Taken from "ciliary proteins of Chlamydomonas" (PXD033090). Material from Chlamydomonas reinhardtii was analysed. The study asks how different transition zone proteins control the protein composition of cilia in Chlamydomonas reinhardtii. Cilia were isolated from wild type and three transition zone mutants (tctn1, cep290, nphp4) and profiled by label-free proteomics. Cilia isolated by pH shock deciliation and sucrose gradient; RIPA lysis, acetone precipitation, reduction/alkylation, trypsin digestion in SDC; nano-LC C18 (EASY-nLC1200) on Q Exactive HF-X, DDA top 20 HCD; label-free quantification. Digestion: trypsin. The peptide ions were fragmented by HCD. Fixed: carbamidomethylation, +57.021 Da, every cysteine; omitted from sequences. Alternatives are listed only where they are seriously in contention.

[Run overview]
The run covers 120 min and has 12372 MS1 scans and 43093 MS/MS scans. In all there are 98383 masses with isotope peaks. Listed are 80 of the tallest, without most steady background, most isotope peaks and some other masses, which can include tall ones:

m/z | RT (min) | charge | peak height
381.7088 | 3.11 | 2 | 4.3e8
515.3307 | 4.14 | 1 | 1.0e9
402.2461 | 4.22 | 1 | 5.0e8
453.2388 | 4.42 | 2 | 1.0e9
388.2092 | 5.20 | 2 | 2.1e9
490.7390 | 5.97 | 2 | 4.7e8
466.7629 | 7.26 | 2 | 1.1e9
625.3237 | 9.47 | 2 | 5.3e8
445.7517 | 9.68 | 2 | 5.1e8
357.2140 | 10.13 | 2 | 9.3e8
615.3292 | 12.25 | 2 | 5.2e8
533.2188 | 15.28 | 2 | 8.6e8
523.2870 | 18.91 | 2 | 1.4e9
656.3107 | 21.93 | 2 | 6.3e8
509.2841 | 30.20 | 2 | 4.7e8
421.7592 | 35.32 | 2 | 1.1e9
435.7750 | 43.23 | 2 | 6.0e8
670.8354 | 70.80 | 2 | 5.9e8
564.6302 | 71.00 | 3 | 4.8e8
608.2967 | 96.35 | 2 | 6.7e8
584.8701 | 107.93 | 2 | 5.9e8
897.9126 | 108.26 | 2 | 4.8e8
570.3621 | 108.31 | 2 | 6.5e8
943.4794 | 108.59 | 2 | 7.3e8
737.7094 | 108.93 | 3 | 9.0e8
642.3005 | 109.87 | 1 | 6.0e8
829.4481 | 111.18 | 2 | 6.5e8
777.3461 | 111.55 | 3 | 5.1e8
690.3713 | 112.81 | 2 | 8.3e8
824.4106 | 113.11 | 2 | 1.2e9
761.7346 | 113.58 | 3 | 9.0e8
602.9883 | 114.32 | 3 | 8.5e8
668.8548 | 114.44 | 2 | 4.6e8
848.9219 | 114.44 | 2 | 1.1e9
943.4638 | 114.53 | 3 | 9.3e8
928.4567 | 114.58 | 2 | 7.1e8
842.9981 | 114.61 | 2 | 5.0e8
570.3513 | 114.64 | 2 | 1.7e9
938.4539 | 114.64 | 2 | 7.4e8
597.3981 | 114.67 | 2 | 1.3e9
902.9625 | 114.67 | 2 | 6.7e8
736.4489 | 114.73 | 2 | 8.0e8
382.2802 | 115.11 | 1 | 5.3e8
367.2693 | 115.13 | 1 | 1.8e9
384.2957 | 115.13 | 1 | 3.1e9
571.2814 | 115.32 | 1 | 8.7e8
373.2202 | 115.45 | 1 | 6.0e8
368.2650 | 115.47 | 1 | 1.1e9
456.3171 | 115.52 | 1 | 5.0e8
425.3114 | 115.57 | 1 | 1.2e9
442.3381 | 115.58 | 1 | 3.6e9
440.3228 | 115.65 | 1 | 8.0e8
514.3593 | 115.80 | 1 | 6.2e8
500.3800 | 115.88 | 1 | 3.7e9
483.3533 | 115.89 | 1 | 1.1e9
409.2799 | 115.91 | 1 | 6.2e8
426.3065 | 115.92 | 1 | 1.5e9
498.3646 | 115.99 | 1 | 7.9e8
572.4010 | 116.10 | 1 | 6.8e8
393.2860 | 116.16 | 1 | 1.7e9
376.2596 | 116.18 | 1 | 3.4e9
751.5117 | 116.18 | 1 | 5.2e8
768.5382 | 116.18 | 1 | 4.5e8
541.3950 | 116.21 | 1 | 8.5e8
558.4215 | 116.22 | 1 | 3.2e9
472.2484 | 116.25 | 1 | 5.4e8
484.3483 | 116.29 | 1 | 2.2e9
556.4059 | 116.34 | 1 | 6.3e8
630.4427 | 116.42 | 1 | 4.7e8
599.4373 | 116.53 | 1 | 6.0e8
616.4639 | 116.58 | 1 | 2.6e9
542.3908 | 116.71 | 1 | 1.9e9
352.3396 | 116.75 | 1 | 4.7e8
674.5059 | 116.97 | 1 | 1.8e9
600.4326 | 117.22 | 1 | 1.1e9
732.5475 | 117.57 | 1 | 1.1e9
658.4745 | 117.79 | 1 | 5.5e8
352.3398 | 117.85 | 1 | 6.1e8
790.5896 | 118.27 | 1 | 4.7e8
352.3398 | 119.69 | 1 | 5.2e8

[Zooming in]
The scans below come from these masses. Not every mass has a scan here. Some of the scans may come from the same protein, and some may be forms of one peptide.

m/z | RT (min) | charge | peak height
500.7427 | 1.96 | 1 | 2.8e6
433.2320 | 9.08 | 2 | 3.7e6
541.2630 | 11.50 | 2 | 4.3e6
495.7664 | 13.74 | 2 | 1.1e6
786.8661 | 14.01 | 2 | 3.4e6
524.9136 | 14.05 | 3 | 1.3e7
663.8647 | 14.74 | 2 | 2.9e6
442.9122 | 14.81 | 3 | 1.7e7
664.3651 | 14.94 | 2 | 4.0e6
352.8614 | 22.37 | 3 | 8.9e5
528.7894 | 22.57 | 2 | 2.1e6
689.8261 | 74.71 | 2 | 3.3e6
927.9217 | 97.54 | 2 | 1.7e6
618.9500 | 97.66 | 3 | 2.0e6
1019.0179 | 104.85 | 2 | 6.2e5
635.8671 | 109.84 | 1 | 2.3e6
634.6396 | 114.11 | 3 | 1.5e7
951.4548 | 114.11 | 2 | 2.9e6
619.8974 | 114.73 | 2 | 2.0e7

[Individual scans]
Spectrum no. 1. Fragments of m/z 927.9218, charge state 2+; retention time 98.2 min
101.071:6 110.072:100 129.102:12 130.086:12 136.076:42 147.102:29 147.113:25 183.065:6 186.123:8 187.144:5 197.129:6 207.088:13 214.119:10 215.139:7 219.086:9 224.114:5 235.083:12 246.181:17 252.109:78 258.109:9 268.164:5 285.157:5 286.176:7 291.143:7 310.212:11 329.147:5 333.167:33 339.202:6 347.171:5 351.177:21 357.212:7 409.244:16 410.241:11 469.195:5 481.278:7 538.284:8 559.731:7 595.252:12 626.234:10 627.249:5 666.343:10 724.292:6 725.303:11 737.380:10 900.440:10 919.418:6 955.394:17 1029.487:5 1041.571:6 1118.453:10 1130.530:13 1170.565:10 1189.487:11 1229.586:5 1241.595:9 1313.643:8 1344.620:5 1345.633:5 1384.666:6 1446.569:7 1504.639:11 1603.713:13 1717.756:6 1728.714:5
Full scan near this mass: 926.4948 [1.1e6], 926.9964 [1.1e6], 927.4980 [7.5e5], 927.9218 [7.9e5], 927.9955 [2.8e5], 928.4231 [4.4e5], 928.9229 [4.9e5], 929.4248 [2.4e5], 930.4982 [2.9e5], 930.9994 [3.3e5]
Peptide matches:
1) HNVCDVTEYAQEYVK (prob. 0.99)
Ions assigned: Imm-Q = 101.071; Imm-H = 110.072; y1-H2O = 129.102; y1-NH3 = 130.086; Imm-Y = 136.076; y1 = 147.113; internal-NV-CO = 186.123; internal-NV = 214.119; a2 = 224.114; b2-NH3 = 235.083; y2 = 246.181; b2 = 252.109; internal-QE = 258.109; internal-AQE = 329.147; b3-H2O = 333.167; b3 = 351.177; y3 = 409.244; b8-H2O(2+) = 469.195; y4 = 538.284; b9(2+) = 559.731; b10(2+) = 595.252; b5 = 626.234; y5 = 666.343; b6 = 725.303; y6 = 737.380; y7 = 900.440; precursor-NH3(2+) = 919.418; b8 = 955.394; y8 = 1029.487; b9 = 1118.453; y9 = 1130.530; b10 = 1189.487; y10 = 1229.586; y11 = 1344.620; y11 iso1 = 1345.633; b12 = 1446.569; y12 = 1504.639; y13 = 1603.713; y14 = 1717.756

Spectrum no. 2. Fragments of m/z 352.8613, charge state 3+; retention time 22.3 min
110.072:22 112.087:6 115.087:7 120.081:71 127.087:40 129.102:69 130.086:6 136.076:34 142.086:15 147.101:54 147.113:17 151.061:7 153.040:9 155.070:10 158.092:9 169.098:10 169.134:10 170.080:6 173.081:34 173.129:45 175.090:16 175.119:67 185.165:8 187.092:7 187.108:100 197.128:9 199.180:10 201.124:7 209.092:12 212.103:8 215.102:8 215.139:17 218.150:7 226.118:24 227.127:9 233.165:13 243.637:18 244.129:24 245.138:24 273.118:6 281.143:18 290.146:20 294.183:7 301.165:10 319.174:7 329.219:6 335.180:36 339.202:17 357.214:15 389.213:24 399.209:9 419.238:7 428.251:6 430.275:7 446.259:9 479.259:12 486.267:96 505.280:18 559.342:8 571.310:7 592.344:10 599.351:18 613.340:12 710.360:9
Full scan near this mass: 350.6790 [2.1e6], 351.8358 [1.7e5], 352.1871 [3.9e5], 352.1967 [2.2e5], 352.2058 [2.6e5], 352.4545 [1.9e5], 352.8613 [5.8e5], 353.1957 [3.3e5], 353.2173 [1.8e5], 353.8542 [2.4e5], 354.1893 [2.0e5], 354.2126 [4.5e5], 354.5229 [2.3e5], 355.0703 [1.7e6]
Peptide matches:
1) DVDKLPVDR (prob. 0.99)
Ions assigned: Imm-R-NH3 = 112.087; y1-NH3 = 158.092; y1 = 175.119; a2 = 187.108; b2 = 215.102; y4(2+) = 243.637; y2-NH3 = 273.118; y2 = 290.146; internal-DKL = 357.214; y3 = 389.213; y4 = 486.267; b5 = 571.310; y5 = 599.351

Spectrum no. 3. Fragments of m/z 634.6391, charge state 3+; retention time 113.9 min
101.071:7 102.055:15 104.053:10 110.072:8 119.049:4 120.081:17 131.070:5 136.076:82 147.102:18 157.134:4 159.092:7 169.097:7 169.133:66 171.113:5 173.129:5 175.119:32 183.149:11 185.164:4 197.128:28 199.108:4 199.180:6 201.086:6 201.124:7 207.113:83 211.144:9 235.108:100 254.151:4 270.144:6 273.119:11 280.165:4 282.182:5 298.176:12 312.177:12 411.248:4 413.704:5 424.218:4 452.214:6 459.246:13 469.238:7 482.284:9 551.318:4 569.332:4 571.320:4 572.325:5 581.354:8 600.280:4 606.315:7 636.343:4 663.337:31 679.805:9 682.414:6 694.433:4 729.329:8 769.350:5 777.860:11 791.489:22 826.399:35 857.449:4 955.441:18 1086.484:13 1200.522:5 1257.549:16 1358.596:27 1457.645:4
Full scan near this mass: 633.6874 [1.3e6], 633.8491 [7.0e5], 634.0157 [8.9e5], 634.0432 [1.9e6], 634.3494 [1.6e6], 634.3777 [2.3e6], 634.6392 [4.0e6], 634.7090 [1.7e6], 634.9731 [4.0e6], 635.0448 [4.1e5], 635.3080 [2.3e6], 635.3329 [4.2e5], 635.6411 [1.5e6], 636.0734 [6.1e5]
Peptide matches:
1) YALPVTGNMEYGFFHR (prob. 0.99)
Ions assigned: Imm-E = 102.055; Imm-M = 104.053; Imm-H = 110.072; Imm-F = 120.081; Imm-Y = 136.076; internal-PV-CO = 169.133; internal-VT-CO = 173.129; y1 = 175.119; internal-LP-CO = 183.149; internal-PV = 197.128; internal-VT = 201.124; a2 = 207.113; internal-LP = 211.144; b2 = 235.108; internal-TGN = 273.119; internal-PVT-H2O = 280.165; internal-ALP = 282.182; internal-PVT = 298.176; y2 = 312.177; y6(2+) = 413.704; y3 = 459.246; internal-PVTGN = 469.238; internal-PVTGNM = 600.280; y4 = 606.315; y5 = 663.337; y11(2+) = 679.805; y12(2+) = 729.329; y13-NH3(2+) = 769.350; y13(2+) = 777.860; y6 = 826.399; y7 = 955.441; y8 = 1086.484; y9 = 1200.522; y10 = 1257.549; y11 = 1358.596

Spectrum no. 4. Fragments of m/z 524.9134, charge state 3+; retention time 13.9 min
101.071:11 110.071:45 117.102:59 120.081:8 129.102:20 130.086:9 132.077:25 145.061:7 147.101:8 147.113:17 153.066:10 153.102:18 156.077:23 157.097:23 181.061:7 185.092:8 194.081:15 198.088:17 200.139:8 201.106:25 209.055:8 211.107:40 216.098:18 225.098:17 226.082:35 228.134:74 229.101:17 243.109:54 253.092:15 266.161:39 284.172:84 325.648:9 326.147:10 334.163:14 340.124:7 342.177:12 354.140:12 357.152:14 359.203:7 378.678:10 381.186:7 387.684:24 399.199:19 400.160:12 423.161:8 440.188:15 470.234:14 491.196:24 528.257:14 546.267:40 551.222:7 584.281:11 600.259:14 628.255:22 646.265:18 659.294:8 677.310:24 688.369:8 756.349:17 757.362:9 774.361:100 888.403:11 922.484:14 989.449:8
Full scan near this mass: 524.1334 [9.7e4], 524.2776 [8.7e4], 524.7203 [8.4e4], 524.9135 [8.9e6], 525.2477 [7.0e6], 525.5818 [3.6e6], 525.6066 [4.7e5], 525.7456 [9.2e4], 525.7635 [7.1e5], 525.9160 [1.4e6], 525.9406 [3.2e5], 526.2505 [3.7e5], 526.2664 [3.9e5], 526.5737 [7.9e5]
Peptide matches:
1) VQNQNTNPMFDHK (prob. 0.99)
Ions assigned: Imm-Q = 101.071; Imm-H = 110.071; Imm-F = 120.081; y1-H2O = 129.102; y1-NH3 = 130.086; y1 = 147.113; internal-NT-H2O = 198.088; a2 = 200.139; internal-PM-CO = 201.106; b2-NH3 = 211.107; internal-NT = 216.098; internal-DH-CO = 225.098; b2 = 228.134; internal-PM = 229.101; internal-QN = 243.109; internal-DH = 253.092; y2-H2O = 266.161; y2 = 284.172; b3 = 342.177; internal-NQN = 357.152; y6-H2O(2+) = 378.678; y3-H2O = 381.186; y6(2+) = 387.684; y3 = 399.199; internal-FDH = 400.160; b4 = 470.234; internal-PMFD = 491.196; y4-H2O = 528.257; y4 = 546.267; b5 = 584.281; internal-PMFDH = 628.255; y5-H2O = 659.294; y5 = 677.310; y6-H2O = 756.349; y6 = 774.361; y7 = 888.403; y8 = 989.449

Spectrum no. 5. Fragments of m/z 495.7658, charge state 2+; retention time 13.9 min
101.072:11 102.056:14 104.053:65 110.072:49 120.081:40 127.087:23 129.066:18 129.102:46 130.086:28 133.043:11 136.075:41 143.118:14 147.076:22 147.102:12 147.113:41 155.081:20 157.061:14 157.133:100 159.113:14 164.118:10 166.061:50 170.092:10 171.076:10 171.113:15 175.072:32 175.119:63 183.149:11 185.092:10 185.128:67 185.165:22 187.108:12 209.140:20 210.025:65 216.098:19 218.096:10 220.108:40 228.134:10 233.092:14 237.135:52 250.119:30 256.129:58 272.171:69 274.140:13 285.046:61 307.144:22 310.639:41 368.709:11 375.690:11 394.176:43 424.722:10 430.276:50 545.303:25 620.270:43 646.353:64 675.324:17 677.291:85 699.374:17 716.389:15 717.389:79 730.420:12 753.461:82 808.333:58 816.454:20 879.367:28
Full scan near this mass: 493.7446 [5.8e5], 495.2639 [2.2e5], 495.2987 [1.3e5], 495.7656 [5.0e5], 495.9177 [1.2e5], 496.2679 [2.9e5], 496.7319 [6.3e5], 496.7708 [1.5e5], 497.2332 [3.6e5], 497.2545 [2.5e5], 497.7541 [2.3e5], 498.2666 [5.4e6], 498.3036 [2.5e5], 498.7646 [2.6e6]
Peptide matches:
1) SSVATDAAIR (prob. 0.99)
Ions assigned: a2 = 147.076; b2-H2O = 157.061; b2 = 175.072; y1 = 175.119; b3-H2O = 256.129; b3 = 274.140; y4 = 430.276; y5 = 545.303; y6 = 646.353; y7-H2O = 699.374; y7 = 717.389; y8 = 816.454

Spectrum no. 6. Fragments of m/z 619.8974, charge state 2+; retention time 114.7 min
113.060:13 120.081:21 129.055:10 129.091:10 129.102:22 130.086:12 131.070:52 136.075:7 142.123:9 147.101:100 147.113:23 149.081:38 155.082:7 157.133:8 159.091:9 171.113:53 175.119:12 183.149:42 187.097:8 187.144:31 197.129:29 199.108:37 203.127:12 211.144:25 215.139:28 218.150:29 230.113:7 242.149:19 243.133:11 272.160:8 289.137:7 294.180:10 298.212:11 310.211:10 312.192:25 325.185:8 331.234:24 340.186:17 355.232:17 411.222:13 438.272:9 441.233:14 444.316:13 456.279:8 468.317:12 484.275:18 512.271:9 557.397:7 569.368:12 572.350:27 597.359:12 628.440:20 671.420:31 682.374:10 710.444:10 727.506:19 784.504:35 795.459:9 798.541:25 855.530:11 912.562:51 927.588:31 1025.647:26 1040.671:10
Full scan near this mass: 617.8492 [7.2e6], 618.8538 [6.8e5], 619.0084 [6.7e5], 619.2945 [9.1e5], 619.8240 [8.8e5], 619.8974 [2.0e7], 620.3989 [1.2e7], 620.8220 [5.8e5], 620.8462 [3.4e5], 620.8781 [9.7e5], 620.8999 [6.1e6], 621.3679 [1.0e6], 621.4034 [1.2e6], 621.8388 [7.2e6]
Peptide matches: unknown

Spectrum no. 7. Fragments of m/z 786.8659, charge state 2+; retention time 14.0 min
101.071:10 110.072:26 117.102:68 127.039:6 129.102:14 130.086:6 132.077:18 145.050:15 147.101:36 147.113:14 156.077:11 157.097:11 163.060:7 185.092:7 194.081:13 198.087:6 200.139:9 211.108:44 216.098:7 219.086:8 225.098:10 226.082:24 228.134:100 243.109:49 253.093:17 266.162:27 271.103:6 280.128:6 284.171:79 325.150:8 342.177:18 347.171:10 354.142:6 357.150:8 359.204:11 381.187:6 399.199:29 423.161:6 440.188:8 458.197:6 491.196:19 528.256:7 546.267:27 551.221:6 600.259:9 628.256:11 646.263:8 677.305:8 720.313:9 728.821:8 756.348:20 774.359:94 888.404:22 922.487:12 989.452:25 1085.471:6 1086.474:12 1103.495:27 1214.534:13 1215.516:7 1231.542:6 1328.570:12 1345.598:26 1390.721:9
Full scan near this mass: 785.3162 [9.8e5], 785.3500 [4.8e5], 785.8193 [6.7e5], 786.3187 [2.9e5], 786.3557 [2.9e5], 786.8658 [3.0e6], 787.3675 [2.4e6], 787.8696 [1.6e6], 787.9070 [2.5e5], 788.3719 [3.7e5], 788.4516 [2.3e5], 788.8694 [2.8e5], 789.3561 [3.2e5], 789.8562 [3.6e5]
The same neutral mass as scan 4, in a different charge state and at about the same time. Recurring here: scan 4's y1, y2, y3, y4, y5, y6, y7 and y8.
Peptide matches:
1) VQNQNTNPMFDHK (prob. 0.99)
Ions assigned: Imm-Q = 101.071; Imm-H = 110.072; y1-H2O = 129.102; y1-NH3 = 130.086; y1 = 147.113; internal-NT-H2O = 198.087; a2 = 200.139; b2-NH3 = 211.108; internal-NT = 216.098; internal-DH-CO = 225.098; b2 = 228.134; internal-QN = 243.109; internal-DH = 253.093; y2-H2O = 266.162; y2 = 284.171; b3-NH3 = 325.150; b3 = 342.177; internal-NQN = 357.150; y3-H2O = 381.187; y3 = 399.199; internal-NQNT = 458.197; internal-PMFD = 491.196; y4-H2O = 528.256; y4 = 546.267; internal-PMFDH = 628.256; y5 = 677.305; y12-NH3(2+) = 728.821; y6-H2O = 756.348; y6 = 774.359; y7 = 888.404; y8 = 989.452; y9-NH3 = 1086.474; y9 = 1103.495; y10-NH3 = 1214.534; y10 = 1231.542; y11-NH3 = 1328.570; y11 = 1345.598

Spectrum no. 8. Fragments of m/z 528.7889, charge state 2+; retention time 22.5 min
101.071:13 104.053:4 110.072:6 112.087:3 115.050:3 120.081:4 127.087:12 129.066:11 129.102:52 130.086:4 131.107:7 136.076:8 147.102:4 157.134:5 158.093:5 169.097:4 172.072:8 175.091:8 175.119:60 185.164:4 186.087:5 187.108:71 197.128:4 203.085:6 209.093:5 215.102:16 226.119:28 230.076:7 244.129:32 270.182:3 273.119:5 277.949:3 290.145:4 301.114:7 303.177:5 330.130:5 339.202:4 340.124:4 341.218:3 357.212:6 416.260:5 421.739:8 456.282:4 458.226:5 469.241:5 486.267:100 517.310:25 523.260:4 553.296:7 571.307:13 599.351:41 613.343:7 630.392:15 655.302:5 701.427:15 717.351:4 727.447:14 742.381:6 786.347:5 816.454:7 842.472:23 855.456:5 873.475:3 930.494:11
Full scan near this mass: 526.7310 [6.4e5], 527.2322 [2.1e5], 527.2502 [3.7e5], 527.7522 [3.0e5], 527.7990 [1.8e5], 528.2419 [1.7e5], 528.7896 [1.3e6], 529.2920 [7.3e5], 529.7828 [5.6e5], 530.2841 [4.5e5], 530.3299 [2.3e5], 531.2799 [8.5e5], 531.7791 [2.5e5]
Same neutral mass as scan 2, in a different charge state and at about the same time. The peaks in common include scan 2's b2, b5, y1, y2, y4 and y5.
Peptide matches:
1) DVDKLPVDR (prob. 0.99)
Ions assigned: Imm-R-NH3 = 112.087; y1-NH3 = 158.093; y1 = 175.119; a2 = 187.108; internal-PV = 197.128; b2 = 215.102; internal-DK = 244.129; y2-NH3 = 273.119; y2 = 290.145; b3 = 330.130; internal-DKL = 357.212; y7(2+) = 421.739; internal-VDKL = 456.282; b4 = 458.226; y4-NH3 = 469.241; y4 = 486.267; b5-H2O = 553.296; b5 = 571.307; y5 = 599.351; y6 = 727.447; y7 = 842.472
Likely also present: GAGGDAITLQR, 2+, precursor 529.78. Ions: b2 = 129.066; b3 = 186.087; y2 = 303.177; y3 = 416.260; y4 = 517.310; y5 = 630.392; y6 = 701.427; y7 = 816.454; y8 = 873.475; y9 = 930.494

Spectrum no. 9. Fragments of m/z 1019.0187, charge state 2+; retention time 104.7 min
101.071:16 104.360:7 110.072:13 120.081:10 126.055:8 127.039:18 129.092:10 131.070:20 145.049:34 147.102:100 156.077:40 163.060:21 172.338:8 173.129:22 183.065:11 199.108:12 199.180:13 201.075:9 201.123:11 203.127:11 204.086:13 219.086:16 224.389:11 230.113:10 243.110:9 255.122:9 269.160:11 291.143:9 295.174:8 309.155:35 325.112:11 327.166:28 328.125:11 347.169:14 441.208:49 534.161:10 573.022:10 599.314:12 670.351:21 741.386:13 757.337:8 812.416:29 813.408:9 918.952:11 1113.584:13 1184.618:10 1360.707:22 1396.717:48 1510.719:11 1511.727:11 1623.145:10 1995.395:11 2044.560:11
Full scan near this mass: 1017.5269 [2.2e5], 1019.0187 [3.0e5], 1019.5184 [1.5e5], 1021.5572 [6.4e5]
Peptide matches:
1) TVPTQNPDASTIAAATQTLH (prob. 0.99)
Ions assigned: Imm-Q = 101.071; Imm-H = 110.072; y1 = 156.077; a2 = 173.129; b2 = 201.123; y2 = 269.160; internal-PTQ-H2O = 309.155; internal-PTQ = 327.166; internal-PTQN = 441.208; y5 = 599.314; y6 = 670.351; y7 = 741.386; y8 = 812.416; y18(2+) = 918.952; y11 = 1113.584; y12 = 1184.618; y14 = 1396.717; y15 = 1510.719; y15 iso1 = 1511.727

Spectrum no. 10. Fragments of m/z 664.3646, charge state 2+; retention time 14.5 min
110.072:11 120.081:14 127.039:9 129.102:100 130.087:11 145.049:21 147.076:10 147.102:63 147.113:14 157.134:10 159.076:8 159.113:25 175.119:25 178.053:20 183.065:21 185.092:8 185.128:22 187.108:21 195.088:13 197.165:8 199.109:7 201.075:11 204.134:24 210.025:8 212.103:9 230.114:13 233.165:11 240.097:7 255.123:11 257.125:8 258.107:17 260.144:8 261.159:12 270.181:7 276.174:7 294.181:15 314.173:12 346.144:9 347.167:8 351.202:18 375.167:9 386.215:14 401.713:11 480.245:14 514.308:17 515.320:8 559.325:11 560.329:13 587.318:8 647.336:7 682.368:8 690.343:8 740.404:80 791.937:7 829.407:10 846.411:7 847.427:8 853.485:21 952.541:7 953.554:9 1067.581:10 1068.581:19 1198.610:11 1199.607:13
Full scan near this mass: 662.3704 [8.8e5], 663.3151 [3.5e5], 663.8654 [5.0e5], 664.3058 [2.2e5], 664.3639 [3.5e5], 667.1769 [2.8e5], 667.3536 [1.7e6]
Peptide matches:
1) KMDVLPEKPNR selected as M+1 (prob. 0.99)
Ions assigned: y1 = 175.119; b2 = 260.144; internal-MDV = 346.144; b3 = 375.167; y3 = 386.215; y4 = 514.308; a5 = 559.325; a5 iso1 = 560.329; b5 = 587.318; y6 = 740.404; y7 = 853.485; y8 = 952.541; y9 = 1067.581; y9 iso1 = 1068.581; y10 = 1198.610; y10 iso1 = 1199.607

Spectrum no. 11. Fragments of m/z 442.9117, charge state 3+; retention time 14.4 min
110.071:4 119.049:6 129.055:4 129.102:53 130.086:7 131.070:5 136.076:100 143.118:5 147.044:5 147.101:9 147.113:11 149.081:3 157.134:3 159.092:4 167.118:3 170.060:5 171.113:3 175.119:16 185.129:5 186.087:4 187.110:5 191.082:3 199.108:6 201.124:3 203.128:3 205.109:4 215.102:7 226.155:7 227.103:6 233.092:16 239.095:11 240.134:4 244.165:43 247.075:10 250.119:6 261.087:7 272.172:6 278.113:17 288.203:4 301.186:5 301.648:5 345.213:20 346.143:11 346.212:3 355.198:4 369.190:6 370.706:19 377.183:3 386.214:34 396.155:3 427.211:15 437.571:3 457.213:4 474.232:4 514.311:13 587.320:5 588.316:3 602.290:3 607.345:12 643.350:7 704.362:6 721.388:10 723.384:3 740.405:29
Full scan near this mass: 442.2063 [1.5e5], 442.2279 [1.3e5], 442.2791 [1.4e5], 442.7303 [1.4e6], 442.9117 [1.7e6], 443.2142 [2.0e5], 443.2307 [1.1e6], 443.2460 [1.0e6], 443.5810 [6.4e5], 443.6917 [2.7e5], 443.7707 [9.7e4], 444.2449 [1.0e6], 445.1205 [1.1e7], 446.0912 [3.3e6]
Peptide matches:
1) KMDVLPEKPNR (prob. 0.99)
Ions assigned: y1 = 175.119; internal-MDV = 346.143; internal-PEK = 355.198; y3-NH3 = 369.190; y6(2+) = 370.706; y3 = 386.214; b4-NH3 = 457.213; b4 = 474.232; y4 = 514.311; b5 = 587.320; y5 = 643.350; y6-NH3 = 723.384; y6 = 740.405

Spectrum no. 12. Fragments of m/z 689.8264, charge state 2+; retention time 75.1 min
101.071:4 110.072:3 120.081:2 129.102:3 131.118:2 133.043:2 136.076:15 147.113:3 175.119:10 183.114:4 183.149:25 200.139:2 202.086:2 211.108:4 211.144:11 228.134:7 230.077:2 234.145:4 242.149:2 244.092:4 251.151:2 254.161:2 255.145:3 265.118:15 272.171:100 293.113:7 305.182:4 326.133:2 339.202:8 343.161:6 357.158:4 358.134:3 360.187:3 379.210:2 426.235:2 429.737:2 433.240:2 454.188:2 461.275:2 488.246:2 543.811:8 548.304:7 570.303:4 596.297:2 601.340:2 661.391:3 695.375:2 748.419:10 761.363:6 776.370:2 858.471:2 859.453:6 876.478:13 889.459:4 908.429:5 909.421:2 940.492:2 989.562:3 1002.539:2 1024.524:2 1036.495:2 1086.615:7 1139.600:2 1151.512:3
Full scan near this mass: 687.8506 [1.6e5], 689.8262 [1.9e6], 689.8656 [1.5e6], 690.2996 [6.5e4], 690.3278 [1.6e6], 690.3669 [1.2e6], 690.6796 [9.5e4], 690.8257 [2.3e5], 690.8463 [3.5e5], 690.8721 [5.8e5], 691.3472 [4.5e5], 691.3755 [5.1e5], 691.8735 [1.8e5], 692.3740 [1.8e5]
Peptide matches:
1) LNDQFCITDPR (prob. 0.99)
Ions assigned: Imm-Q = 101.071; Imm-F = 120.081; Imm-C(cam) = 133.043; y1 = 175.119; a2 = 200.139; b2-NH3 = 211.108; b2 = 228.134; internal-ND = 230.077; internal-DQ = 244.092; y2-H2O = 254.161; y2-NH3 = 255.145; y2 = 272.171; b3-NH3 = 326.133; b3 = 343.161; internal-NDQ = 358.134; y4 = 488.246; y6 = 761.363; y7 = 908.429; y8 = 1036.495; y9 = 1151.512
Likely also present: YEPIQSISGVASK, 2+, precursor 689.87. Ions: y1 = 147.113; y2 = 234.145; b2 = 293.113; y3 = 305.182; y5 = 461.275; y6 = 548.304; y7 = 661.391; y8 = 748.419; y9 = 876.478; y10 = 989.562; y11 = 1086.615

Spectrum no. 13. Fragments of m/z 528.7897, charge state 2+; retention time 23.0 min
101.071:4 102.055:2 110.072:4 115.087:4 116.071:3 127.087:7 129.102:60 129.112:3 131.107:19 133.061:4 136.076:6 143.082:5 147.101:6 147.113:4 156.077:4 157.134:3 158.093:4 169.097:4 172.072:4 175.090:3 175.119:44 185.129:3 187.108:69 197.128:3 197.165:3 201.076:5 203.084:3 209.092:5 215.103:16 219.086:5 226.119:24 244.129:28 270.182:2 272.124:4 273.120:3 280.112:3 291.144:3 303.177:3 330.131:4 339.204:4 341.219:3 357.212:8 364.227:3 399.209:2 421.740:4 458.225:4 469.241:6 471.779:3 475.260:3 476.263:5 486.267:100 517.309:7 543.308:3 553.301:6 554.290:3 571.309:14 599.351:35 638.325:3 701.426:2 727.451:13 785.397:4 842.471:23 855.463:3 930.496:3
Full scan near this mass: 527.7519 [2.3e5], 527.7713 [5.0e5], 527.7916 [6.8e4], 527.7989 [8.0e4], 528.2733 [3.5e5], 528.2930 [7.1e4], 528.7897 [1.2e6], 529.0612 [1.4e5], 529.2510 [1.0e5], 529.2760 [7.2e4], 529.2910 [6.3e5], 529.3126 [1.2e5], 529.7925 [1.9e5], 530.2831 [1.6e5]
Same precursor as scan 8. Recurring here: scan 8's b4, b5, y1, y4, y5, y6, y7 and y7(2+).
Peptide matches:
1) DVDKLPVDR (prob. 0.99)
Ions assigned: Imm-R = 129.112; y1-NH3 = 158.093; y1 = 175.119; a2 = 187.108; internal-PV = 197.128; b2 = 215.103; internal-DK = 244.129; y2-NH3 = 273.120; b3 = 330.131; internal-DKL = 357.212; y6(2+) = 364.227; y7(2+) = 421.740; b4 = 458.225; y4-NH3 = 469.241; y4 = 486.267; b5-H2O = 553.301; b5 = 571.309; y5 = 599.351; y6 = 727.451; y7 = 842.471

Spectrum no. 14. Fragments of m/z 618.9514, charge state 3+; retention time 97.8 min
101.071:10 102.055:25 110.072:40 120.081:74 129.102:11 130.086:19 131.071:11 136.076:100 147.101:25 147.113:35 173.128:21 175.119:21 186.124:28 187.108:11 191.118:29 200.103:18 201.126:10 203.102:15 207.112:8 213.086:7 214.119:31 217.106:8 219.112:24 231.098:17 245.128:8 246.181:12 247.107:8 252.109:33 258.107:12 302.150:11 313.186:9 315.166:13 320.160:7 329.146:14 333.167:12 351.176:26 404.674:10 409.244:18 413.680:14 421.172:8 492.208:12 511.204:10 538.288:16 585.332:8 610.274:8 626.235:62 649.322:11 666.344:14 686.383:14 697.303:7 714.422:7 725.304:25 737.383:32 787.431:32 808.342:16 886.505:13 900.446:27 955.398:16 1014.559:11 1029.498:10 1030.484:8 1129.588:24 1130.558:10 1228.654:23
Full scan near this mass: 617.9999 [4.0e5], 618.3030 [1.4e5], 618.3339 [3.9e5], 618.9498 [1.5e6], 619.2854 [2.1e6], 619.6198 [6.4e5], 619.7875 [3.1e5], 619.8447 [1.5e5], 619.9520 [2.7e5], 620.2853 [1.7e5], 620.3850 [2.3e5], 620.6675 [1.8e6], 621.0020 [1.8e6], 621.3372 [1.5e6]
Same neutral mass as scan 1, in a different charge state and at about the same time. Shared peaks include scan 1's y1, y2, y3, y4, y5, y6, y7 and y8.
Peptide matches:
1) HNVCDVTEYAQEYVK (prob. 0.99)
Ions assigned: Imm-Q = 101.071; Imm-E = 102.055; Imm-H = 110.072; y1-H2O = 129.102; y1-NH3 = 130.086; Imm-Y = 136.076; y1 = 147.113; internal-NV-CO = 186.124; internal-AQ = 200.103; internal-TE-CO = 203.102; internal-TE-H2O = 213.086; internal-NV = 214.119; internal-TE = 231.098; y2 = 246.181; b2 = 252.109; internal-QE = 258.107; internal-AQE = 329.146; b3-H2O = 333.167; b3 = 351.176; b7-H2O(2+) = 404.674; y3 = 409.244; b7(2+) = 413.680; internal-QEY = 421.172; internal-EYAQ = 492.208; b4 = 511.204; y4 = 538.288; b5 = 626.235; y5-NH3 = 649.322; y5 = 666.344; b6 = 725.304; y6 = 737.383; b7-H2O = 808.342; y7 = 900.446; b8 = 955.398; y8 = 1029.498

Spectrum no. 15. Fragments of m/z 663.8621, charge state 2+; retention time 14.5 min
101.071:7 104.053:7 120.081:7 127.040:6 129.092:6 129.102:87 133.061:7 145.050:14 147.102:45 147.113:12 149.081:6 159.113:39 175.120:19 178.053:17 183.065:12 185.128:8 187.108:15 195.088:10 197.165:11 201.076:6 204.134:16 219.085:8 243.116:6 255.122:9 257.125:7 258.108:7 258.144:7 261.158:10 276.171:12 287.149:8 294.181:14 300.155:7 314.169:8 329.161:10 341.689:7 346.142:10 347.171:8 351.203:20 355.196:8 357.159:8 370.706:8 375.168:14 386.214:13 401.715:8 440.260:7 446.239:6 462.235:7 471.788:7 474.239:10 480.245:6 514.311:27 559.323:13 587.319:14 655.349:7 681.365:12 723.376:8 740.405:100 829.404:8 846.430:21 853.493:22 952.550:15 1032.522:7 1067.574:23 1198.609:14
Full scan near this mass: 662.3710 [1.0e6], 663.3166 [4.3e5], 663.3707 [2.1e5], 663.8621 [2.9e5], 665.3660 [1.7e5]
Same neutral mass as scan 11, at another charge and at about the same time. Shared peaks include scan 11's b4, b5, y1, y3, y4, y6 and y6(2+).
Peptide matches:
1) KMDVLPEKPNR (prob. 0.99)
Ions assigned: Imm-M = 104.053; y1 = 175.120; b2-NH3 = 243.116; internal-MDV = 346.142; a3 = 347.171; internal-PEK = 355.196; b3-H2O = 357.159; y6(2+) = 370.706; b3 = 375.168; y3 = 386.214; a4 = 446.239; b4 = 474.239; y4 = 514.311; a5 = 559.323; b5 = 587.319; precursor-NH3(2+) = 655.349; y6-NH3 = 723.376; y6 = 740.405; y7 = 853.493; y8 = 952.550; y9 = 1067.574; y10 = 1198.609

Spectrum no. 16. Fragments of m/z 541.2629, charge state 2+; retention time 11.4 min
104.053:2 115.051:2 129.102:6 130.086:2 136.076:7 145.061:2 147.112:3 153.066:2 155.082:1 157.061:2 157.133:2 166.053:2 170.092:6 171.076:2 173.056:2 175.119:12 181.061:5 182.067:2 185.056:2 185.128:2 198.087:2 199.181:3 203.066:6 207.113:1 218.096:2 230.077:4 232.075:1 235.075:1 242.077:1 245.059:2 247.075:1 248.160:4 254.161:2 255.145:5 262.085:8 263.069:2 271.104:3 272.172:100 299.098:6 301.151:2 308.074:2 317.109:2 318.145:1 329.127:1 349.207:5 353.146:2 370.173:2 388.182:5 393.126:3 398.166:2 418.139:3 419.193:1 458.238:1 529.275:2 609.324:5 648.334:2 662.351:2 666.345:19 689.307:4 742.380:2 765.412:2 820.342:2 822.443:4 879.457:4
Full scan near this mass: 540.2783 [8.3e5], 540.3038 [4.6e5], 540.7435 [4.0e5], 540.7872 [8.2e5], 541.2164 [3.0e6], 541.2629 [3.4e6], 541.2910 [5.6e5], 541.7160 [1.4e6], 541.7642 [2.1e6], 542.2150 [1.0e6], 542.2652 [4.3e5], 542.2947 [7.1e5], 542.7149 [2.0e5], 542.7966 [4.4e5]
Peptide matches:
1) SN[Deamidated]GGVGPYTTK (prob. 0.98)
Ions assigned: y1-H2O = 129.102; y1-NH3 = 130.086; Imm-Y = 136.076; y1 = 147.112; b2-H2O = 185.056; b2 = 203.066; internal-N[Deamidated]GG = 230.077; b3-H2O = 242.077; y2 = 248.160; b4-H2O = 299.098; b4 = 317.109; internal-GPY = 318.145; y3 = 349.207; b5-H2O = 398.166; internal-GPYT = 419.193; y5 = 609.324; y6-H2O = 648.334; y6 = 666.345; y7 = 765.412; y8 = 822.443; y9 = 879.457

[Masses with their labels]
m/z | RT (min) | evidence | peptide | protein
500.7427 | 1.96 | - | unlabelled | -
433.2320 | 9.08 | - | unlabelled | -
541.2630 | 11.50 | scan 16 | SN[Deamidated]GGVGPYTTK | fap144
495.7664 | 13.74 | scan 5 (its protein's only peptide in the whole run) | SSVATDAAIR | Tyrosine specific protein phosphatases domain-containing protein (A0A2K3DIS4) (rests on one peptide)
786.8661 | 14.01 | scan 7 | VQNQNTNPMFDHK | fap144
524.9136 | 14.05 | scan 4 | VQNQNTNPMFDHK | fap144
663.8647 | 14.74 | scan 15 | KMDVLPEKPNR | fap144
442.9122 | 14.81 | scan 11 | KMDVLPEKPNR | fap144
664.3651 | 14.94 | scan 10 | KMDVLPEKPNR selected as M+1 | fap144
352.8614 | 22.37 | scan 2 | DVDKLPVDR | fap144
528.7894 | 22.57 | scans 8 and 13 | DVDKLPVDR | fap144
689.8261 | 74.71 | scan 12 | LNDQFCITDPR | fap144
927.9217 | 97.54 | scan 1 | HNVCDVTEYAQEYVK | fap144
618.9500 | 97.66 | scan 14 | HNVCDVTEYAQEYVK | fap144
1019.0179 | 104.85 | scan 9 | TVPTQNPDASTIAAATQTLH | fap144
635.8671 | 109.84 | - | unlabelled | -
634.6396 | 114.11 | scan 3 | YALPVTGNMEYGFFHR | fap144
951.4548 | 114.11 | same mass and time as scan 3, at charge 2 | YALPVTGNMEYGFFHR | fap144
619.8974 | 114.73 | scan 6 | unlabelled | -

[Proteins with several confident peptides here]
- Scans 1, 2, 3, 4, 7, 8, 9, 10, 11, 12, 13, 14, 15 and 16: 8 peptides of Flagellar associated protein (fap144, A8JG37). These scans cover residues 30-71 and 78-141 of its 144 residues.